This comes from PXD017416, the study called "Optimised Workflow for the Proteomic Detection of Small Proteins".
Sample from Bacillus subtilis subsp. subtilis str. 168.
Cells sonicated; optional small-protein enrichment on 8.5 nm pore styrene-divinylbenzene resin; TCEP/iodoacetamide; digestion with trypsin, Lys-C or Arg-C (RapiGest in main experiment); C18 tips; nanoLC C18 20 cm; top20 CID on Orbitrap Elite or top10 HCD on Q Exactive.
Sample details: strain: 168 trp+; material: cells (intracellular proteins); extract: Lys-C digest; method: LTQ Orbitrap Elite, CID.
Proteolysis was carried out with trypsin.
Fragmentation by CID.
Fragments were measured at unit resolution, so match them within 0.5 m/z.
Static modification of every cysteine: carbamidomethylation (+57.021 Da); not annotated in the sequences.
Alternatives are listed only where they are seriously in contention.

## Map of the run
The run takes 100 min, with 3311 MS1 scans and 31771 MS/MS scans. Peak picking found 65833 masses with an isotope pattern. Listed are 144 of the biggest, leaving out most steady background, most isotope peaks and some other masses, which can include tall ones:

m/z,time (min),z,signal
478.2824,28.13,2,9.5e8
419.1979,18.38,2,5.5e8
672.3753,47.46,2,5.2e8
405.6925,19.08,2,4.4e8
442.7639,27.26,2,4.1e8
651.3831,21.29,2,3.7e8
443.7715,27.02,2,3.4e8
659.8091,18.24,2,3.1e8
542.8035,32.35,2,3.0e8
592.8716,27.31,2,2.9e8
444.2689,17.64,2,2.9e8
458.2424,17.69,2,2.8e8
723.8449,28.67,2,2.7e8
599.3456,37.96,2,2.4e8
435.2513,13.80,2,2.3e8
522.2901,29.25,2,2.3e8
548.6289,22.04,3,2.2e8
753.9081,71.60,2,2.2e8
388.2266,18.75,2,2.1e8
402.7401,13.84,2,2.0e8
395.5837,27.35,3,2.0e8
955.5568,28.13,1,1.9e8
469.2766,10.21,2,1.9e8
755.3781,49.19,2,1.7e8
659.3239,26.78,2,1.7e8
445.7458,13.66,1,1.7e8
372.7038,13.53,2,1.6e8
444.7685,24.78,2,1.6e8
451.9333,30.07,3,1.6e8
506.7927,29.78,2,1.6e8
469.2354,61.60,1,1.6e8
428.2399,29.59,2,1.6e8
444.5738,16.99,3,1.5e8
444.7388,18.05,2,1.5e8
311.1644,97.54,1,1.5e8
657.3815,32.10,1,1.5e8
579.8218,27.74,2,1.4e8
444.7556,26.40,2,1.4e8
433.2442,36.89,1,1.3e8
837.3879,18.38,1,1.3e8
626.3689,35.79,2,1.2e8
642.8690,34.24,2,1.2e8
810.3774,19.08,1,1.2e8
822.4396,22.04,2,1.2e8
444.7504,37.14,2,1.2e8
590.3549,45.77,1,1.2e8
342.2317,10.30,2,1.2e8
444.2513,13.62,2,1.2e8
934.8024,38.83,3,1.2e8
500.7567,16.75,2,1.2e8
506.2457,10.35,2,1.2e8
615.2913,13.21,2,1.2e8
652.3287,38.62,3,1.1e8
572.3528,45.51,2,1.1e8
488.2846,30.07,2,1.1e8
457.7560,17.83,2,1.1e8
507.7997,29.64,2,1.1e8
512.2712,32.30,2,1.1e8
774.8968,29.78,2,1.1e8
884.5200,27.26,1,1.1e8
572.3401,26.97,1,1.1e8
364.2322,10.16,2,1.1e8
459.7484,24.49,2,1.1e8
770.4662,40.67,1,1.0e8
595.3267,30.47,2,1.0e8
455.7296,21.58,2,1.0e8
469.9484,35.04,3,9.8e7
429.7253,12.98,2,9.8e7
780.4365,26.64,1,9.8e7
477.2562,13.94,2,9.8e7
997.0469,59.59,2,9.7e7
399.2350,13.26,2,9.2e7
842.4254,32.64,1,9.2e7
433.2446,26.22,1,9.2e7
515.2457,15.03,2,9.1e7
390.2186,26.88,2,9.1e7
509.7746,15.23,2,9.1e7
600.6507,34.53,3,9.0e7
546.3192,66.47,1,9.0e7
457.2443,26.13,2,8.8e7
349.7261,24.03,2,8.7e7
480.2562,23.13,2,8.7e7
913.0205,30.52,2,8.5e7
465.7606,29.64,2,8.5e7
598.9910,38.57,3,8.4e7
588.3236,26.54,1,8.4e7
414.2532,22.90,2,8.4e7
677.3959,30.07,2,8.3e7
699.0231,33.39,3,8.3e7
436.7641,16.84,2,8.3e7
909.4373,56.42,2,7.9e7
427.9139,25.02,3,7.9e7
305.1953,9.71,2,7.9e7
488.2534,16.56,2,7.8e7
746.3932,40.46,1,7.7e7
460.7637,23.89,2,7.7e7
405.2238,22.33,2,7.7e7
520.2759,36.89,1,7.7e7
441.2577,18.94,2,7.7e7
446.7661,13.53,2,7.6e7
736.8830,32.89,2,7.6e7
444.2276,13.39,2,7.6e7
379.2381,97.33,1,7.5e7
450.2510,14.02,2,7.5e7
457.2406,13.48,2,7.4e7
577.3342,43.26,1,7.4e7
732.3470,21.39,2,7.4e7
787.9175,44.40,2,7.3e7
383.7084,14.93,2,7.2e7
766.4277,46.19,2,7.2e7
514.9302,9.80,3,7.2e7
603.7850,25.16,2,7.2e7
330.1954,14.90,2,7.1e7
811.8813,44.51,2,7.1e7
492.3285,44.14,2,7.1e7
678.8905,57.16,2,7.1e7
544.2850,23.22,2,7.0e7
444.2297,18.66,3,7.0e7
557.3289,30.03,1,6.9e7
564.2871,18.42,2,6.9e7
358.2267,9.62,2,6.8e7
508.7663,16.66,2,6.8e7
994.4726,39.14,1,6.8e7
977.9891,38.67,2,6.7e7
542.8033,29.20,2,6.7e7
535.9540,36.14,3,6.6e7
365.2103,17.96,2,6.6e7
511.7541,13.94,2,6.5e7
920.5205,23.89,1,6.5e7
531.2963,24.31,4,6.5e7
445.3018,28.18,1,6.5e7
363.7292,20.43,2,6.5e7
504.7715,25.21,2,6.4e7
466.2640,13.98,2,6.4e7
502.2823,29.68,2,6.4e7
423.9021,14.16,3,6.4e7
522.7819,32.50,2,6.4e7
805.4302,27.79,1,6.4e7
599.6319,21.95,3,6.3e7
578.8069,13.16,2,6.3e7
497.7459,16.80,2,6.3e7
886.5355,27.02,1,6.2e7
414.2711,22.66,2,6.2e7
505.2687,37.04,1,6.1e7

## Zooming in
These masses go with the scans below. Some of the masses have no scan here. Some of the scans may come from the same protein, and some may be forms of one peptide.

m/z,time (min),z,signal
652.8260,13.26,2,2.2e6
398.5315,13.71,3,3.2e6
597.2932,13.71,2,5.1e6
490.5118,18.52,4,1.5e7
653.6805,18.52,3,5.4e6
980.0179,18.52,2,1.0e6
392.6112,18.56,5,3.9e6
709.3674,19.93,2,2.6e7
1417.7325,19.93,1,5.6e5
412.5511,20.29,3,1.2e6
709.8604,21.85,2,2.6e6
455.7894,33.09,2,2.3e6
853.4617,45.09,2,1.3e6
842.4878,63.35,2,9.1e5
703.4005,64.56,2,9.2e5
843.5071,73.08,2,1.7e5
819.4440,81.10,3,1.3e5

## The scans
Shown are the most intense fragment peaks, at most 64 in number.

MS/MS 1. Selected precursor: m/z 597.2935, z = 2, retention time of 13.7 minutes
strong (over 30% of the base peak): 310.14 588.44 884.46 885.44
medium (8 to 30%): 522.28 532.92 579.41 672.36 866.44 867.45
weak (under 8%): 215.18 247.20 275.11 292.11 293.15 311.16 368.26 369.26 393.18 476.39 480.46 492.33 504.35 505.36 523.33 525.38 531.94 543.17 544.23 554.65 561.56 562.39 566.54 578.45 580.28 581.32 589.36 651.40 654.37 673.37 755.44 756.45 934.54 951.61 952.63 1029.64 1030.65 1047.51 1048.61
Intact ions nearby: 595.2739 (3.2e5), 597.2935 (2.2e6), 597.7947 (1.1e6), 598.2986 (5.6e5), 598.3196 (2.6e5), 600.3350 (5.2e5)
Possible sequences: {"ELGSREPDYK": "99%"}
From: Uncharacterized HTH-type transcriptional regulator YqaE (yqaE, P45902)
Interpreted peaks: y2-H2O = 292.11; y2 = 310.14; y8++ = 476.39; y4-NH3 = 505.36; y4 = 522.28; y4 isotope = 523.33; y9++ = 532.92; b5 = 543.17; precursor-H2O++ = 588.44; b6-H2O = 654.37; b6 = 672.36; b6 isotope = 673.37; b8-H2O = 866.44; b8 = 884.46; b8 isotope = 885.44; y8 = 951.61; y8 isotope = 952.63

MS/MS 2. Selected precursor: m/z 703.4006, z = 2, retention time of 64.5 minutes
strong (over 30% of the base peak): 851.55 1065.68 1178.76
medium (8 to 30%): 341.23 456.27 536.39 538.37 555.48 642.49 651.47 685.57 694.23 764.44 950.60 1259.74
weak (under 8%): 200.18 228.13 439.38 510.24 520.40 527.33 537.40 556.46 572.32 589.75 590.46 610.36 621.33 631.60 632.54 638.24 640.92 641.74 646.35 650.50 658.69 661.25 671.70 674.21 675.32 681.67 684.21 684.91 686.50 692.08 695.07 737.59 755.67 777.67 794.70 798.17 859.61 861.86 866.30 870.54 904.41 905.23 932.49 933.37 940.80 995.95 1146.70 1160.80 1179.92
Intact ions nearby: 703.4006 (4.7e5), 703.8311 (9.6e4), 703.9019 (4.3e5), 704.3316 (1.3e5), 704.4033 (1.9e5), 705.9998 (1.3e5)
Possible sequences: {"NILDVSLDYLLK": "99%"}
From: Uncharacterized HTH-type transcriptional regulator YqaE (yqaE, P45902)
Interpreted peaks: a2 = 200.18; b2 = 228.13; b3 = 341.23; b4-NH3 = 439.38; b4 = 456.27; a5 = 527.33; y4 = 536.39; b5-NH3 = 538.37; b5 = 555.48; b5 isotope = 556.46; b6 = 642.49; y5 = 651.47; precursor-H2O++ = 694.23; y6 = 764.44; y7 = 851.55; b8 = 870.54; y8 = 950.60; y9 = 1065.68; b10 = 1146.70; y10-H2O = 1160.80; y10 = 1178.76; y10 isotope = 1179.92; b11 = 1259.74

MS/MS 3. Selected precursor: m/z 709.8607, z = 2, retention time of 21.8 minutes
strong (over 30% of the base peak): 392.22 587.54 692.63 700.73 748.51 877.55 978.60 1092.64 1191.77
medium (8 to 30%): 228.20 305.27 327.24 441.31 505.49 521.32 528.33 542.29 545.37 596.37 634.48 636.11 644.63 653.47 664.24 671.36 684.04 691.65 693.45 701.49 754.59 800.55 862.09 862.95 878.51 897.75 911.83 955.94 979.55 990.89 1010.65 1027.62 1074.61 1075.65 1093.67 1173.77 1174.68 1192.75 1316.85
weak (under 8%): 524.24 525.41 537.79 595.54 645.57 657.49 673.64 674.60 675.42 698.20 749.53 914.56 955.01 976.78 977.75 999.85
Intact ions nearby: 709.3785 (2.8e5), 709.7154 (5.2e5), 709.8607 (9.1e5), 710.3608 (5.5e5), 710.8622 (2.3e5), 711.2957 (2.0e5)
Possible sequences: {"INVNTENQ[Deamidated]ISSAK": "85%", "INVNTEN[Deamidated]QISSAK": "10%"}
From: Probable fructose-bisphosphate aldolase (fbaA, P13243)
Interpreted peaks (first sequence): b2 = 228.20; y3 = 305.27; b3 = 327.24; y4 = 392.22; b4 = 441.31; y5 = 505.49; b5-NH3 = 525.41; y10-H2O++ = 537.79; b5 = 542.29; y11-H2O++ = 587.54; y11++ = 596.37; y6 = 634.48; b6-H2O or y12++ = 653.47; b6 = 671.36; precursor-H2O++ = 700.73; y7 = 748.51; y7 isotope = 749.53; y8 = 877.55; y8 isotope = 878.51; b8 = 914.56; y9 = 978.60; y9 isotope = 979.55; b9-NH3 = 1010.65; b9 = 1027.62; y10-H2O = 1074.61; y10-H2O isotope = 1075.65; y10 = 1092.64; y10 isotope = 1093.67; y11-H2O or a11 = 1173.77; y11-NH3 = 1174.68; y11 = 1191.77; y11 isotope = 1192.75

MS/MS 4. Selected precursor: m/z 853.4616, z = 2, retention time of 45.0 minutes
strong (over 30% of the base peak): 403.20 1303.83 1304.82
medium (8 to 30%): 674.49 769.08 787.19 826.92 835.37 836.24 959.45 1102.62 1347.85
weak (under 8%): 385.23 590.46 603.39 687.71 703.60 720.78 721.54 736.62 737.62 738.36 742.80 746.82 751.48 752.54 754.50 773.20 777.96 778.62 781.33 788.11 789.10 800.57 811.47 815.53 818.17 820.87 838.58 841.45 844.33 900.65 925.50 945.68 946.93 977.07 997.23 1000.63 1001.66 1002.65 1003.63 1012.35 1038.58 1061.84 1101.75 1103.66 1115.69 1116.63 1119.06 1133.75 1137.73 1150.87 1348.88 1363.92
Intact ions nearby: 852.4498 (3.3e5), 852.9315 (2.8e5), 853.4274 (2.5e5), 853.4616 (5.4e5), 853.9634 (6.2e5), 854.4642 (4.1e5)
Possible sequences: {"STGLPLVLHGGTGIPTAD": "99%"}
From: Probable fructose-bisphosphate aldolase (fbaA, P13243)
Interpreted peaks: y4-H2O = 385.23; y4 = 403.20; y7 = 674.49; b17++ = 787.19; b9-H2O = 900.65; y10 = 925.50; y11 = 1038.58; b12-H2O = 1115.69; b12-H2O isotope = 1116.63; b12 = 1133.75; y12 = 1137.73; b14 = 1303.83; b14 isotope = 1304.82; y14 = 1347.85; y14 isotope = 1348.88

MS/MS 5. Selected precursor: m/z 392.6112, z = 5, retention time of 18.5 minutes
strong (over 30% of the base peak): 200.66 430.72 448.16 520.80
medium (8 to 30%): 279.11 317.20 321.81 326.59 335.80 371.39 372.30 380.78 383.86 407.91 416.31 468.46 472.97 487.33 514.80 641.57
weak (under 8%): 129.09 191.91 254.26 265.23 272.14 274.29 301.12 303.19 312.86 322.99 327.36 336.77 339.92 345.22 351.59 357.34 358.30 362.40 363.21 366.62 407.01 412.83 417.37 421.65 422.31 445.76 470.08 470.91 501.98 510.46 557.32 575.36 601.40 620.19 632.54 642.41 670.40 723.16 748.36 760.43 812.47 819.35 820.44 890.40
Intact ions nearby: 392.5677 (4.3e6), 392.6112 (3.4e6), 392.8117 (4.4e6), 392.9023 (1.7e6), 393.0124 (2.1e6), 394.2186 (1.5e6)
Possible sequences: {"AVRETLAAKPDEYDPRK": "99%"}
From: Probable fructose-bisphosphate aldolase (fbaA, P13243)
Interpreted peaks: y3++ = 200.66; b5++ = 279.11; y2 = 303.19; b6++ = 335.80; b7++ = 371.39; y11+++ = 430.72; y12+++ = 468.46; b9++ = 470.91; b14+++ = 520.80; b5 = 557.32; b12++ = 641.57; b6 = 670.40; b8 = 812.47

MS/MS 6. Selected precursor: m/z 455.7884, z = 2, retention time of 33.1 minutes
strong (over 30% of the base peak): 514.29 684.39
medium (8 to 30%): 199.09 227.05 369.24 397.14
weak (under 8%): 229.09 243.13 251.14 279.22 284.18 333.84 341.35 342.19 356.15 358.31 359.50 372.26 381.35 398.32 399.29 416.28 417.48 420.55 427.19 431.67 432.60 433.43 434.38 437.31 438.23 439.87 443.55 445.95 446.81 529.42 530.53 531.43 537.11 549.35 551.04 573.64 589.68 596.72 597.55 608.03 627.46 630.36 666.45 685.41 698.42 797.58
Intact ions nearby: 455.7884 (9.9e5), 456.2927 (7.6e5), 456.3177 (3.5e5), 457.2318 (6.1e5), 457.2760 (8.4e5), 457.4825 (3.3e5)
Possible sequences: {"IIGIPNVGK": "99%"}
From: Ribosome biogenesis GTPase A (rbgA, O31743)
Interpreted peaks: a2 = 199.09; b2 = 227.05; b3 = 284.18; a4 = 369.24; b4 = 397.14; b4 isotope = 398.32; y5 = 514.29; y7-H2O = 666.45; y7 = 684.39; y7 isotope = 685.41; y8 = 797.58

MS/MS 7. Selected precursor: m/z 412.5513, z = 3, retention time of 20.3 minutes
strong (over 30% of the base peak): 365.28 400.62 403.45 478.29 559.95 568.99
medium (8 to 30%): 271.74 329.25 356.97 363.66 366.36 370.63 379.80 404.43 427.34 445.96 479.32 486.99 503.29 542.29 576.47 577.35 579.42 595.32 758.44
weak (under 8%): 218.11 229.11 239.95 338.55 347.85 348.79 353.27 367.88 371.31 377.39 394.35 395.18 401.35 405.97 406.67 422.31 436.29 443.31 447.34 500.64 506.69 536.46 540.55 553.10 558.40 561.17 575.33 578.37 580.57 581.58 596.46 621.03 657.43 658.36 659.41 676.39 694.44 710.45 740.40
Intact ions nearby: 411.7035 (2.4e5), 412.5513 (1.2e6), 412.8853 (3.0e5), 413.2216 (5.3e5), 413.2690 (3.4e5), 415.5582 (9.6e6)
Possible sequences: {"VGRGGDDTLFAK": "99%"}
From: Large ribosomal subunit protein bL27 (rpmA, P05657)
Interpreted peaks: y2 = 218.11; b6++ = 271.74; b7++ = 329.25; y6++ = 347.85; b4-NH3 = 353.27; y3 = 365.28; y3 isotope = 366.36; b8++ or y11+++ = 379.80; b5 = 427.34; b9++ = 436.29; y4 = 478.29; y4 isotope = 479.32; b6 = 542.29; y11-H2O++ = 559.95; y11++ = 568.99; y5 = 579.42; y5 isotope = 580.57; b7 = 657.43; y6 = 694.44; b8-H2O = 740.40; b8 = 758.44

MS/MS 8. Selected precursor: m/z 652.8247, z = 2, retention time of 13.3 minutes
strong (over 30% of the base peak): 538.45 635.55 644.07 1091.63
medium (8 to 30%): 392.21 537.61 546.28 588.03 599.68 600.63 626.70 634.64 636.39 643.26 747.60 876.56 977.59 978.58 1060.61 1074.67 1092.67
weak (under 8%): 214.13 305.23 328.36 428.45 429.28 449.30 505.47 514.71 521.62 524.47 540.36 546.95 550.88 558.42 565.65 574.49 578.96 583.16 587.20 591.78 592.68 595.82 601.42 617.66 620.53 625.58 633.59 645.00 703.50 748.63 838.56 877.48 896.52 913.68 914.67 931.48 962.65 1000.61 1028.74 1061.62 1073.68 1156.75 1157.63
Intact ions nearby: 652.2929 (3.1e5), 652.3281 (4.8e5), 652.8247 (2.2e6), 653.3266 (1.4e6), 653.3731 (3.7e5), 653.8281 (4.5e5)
Compared with scan 3, this peptide measures about 114.07 Da lighter. The peaks in common include that scan's y3, y4 and y5. Moved by the same mass: that scan's b9 to 913.68 (b8 here).
Possible sequences: {"NVNTENQISSAK": "99%"}
From: Probable fructose-bisphosphate aldolase (fbaA, P13243)
Interpreted peaks: b2 = 214.13; y3 = 305.23; b3 = 328.36; y4 = 392.21; b4 = 429.28; y5 = 505.47; y10-H2O++ = 537.61; b5-H2O = 540.36; y10++ = 546.28; b5 = 558.42; y6 = 633.59; precursor-H2O++ = 644.07; y7 = 747.60; y7 isotope = 748.63; y8 = 876.56; y8 isotope = 877.48; b8-NH3 = 896.52; b8 = 913.68; y9 = 977.59; y9 isotope = 978.58; b9 = 1000.61; y10-H2O = 1073.68; y10-NH3 = 1074.67; y10 = 1091.63; y10 isotope = 1092.67

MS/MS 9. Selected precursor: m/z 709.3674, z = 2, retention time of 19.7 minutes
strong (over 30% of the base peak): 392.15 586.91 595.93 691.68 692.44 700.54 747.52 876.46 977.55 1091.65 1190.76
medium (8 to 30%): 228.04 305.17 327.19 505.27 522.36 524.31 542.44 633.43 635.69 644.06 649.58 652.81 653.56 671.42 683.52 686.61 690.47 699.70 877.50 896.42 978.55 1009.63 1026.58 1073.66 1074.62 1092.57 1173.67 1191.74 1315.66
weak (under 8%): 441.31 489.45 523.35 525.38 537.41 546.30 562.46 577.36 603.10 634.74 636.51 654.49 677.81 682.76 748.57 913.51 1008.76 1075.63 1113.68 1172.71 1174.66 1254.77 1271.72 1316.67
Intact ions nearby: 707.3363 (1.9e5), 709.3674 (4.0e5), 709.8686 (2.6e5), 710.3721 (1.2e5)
Against scan 3, this peptide measures about 0.99 Da lighter. Shared peaks include scan 3's b3, b4, b5, b6, y3, y4, y5 and y11++.
Possible sequences: {"INVNTENQISSAK": "99%"}
From: Probable fructose-bisphosphate aldolase (fbaA, P13243)
Interpreted peaks: b2 = 228.04; y3 = 305.17; b3 = 327.19; y4 = 392.15; b4 = 441.31; y9++ = 489.45; y5 = 505.27; b5-H2O = 524.31; y10-H2O++ = 537.41; b5 = 542.44; y10++ = 546.30; y11++ = 595.93; y6 = 633.43; y12-H2O++ = 644.06; y12++ = 652.81; b6 = 671.42; precursor-H2O++ = 700.54; y7 = 747.52; y7 isotope = 748.57; y8 = 876.46; y8 isotope = 877.50; b8-NH3 = 896.42; b8 = 913.51; y9 = 977.55; y9 isotope = 978.55; b9-NH3 = 1009.63; b9 = 1026.58; y10-NH3 = 1074.62; y10-NH3 isotope = 1075.63; y10 = 1091.65; y10 isotope = 1092.57; b10 = 1113.68; y11-NH3 = 1173.67; y11-NH3 isotope = 1174.66; y11 = 1190.76; y11 isotope = 1191.74; b12-NH3 = 1254.77; b12 = 1271.72

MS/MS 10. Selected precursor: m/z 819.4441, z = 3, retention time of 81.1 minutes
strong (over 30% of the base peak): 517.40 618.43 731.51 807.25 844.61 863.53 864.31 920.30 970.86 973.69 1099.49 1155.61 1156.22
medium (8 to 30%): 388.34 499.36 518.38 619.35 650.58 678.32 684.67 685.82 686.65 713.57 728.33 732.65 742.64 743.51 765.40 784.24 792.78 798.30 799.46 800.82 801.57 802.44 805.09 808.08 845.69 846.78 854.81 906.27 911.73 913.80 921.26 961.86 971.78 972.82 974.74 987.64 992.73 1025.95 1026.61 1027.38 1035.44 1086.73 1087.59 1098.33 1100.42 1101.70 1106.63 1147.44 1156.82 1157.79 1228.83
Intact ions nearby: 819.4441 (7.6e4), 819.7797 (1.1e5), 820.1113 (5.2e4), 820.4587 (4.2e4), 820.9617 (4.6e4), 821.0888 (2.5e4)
Possible sequences: {"KDGEVTDEILQAALEIITEQLK": "99%"}
From: Uncharacterized HTH-type transcriptional regulator YqaE (yqaE, P45902)
Interpreted peaks: y3 = 388.34; y4-H2O = 499.36; y4 = 517.40; y4 isotope = 518.38; y5 = 618.43; y5 isotope = 619.35; b12++ = 650.58; y6 = 731.51; y6 isotope = 732.65; b14++ = 742.64; b15++ = 807.25; y7 = 844.61; y7 isotope = 845.69; b16++ = 863.53; b17++ = 920.30; b18++ = 970.86; y8 = 973.69; y8 isotope = 974.74; b9 = 987.64; b19++ = 1035.44; y9 = 1086.73; y9 isotope = 1087.59; b20++ = 1099.49; b21++ = 1155.61; y10 = 1157.79; y11 = 1228.83

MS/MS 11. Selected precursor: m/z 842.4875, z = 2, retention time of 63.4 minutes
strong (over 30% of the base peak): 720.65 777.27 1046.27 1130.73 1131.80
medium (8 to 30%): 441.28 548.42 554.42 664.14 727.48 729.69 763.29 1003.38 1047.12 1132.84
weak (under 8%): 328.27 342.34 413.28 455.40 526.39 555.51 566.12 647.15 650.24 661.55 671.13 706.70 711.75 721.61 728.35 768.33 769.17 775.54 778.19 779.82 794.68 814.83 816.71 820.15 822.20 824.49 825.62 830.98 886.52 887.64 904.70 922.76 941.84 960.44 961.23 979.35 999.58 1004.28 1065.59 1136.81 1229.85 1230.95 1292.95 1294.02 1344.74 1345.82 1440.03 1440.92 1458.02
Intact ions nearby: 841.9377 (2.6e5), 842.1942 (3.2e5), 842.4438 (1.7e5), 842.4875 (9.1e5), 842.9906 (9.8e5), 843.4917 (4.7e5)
Possible sequences: {"LIIDVPEENLRFIL": "99%"}
From: ATP phosphoribosyltransferase (hisG, O34520)
Interpreted peaks: b4 = 455.40; a5 = 526.39; y4 = 548.42; b5 = 554.42; b5 isotope = 555.51; y5 = 661.55; y11-H2O++ = 664.14; b12++ or y12-H2O++ = 720.65; y12++ = 729.69; y6 = 775.54; b13++ or y13-H2O++ = 777.27; y7-H2O = 886.52; y7 = 904.70; y9 = 1130.73; y9 isotope = 1131.80; b10 = 1136.81; y10 = 1229.85; y10 isotope = 1230.95; b11 = 1292.95; b11 isotope = 1294.02; y11 = 1344.74; y12-NH3 = 1440.92; y12 = 1458.02

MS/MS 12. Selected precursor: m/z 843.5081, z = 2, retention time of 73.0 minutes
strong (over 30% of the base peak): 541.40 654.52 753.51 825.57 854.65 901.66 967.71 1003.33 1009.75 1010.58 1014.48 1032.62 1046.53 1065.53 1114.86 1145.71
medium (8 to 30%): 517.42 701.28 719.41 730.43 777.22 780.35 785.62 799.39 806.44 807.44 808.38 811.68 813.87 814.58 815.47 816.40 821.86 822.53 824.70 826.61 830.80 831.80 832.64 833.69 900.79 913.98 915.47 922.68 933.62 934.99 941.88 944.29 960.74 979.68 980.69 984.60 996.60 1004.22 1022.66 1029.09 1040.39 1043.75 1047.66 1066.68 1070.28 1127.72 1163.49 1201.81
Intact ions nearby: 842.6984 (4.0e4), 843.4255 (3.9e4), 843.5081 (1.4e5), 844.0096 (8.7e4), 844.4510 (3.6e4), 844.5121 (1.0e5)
Possible sequences: {"EIELSFLTVLPLIAK": "99%"}
From: Gamma-D-glutamyl-L-lysine dipeptidyl-peptidase (ykfC, O35010)
Interpreted peaks: y5 = 541.40; y6 = 654.52; b6 = 719.41; y7 = 753.51; b7-H2O = 814.58; b7-H2O isotope = 815.47; y8 = 854.65; b8-H2O = 915.47; b8 = 933.62; y9 = 967.71; b9 = 1032.62; y10 = 1114.86; b10-H2O = 1127.72; b10 = 1145.71; y11 = 1201.81

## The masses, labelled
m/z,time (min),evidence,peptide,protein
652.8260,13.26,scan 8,NVNTENQISSAK,fbaA
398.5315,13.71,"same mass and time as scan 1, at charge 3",ELGSREPDYK,yqaE
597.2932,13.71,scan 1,ELGSREPDYK,yqaE
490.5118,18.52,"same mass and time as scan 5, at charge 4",AVRETLAAKPDEYDPRK,fbaA
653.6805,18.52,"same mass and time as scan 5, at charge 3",AVRETLAAKPDEYDPRK,fbaA
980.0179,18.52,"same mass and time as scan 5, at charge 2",AVRETLAAKPDEYDPRK,fbaA
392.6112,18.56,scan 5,AVRETLAAKPDEYDPRK,fbaA
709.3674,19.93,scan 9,INVNTENQISSAK,fbaA
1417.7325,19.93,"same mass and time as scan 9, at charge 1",INVNTENQISSAK,fbaA
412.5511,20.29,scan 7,VGRGGDDTLFAK,rpmA
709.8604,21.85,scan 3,INVNTENQ[Deamidated]ISSAK (site uncertain),fbaA
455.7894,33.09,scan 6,IIGIPNVGK,rbgA
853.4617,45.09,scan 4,STGLPLVLHGGTGIPTAD,fbaA
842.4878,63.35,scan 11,LIIDVPEENLRFIL,hisG
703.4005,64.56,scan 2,NILDVSLDYLLK,yqaE
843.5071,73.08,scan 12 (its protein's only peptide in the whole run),EIELSFLTVLPLIAK,ykfC (rests on one peptide)
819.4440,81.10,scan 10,KDGEVTDEILQAALEIITEQLK,yqaE

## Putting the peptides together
- Scans 1, 2 and 10: 3 peptides of Uncharacterized HTH-type transcriptional regulator YqaE (yqaE, P45902). These scans cover residues 35-44, 51-62 and 88-109 of its 116 residues.
- Scans 3, 4, 5, 8 and 9: 4 peptides of Probable fructose-bisphosphate aldolase (fbaA, P13243). These scans cover residues 201-218 and 230-259 of its 285 residues.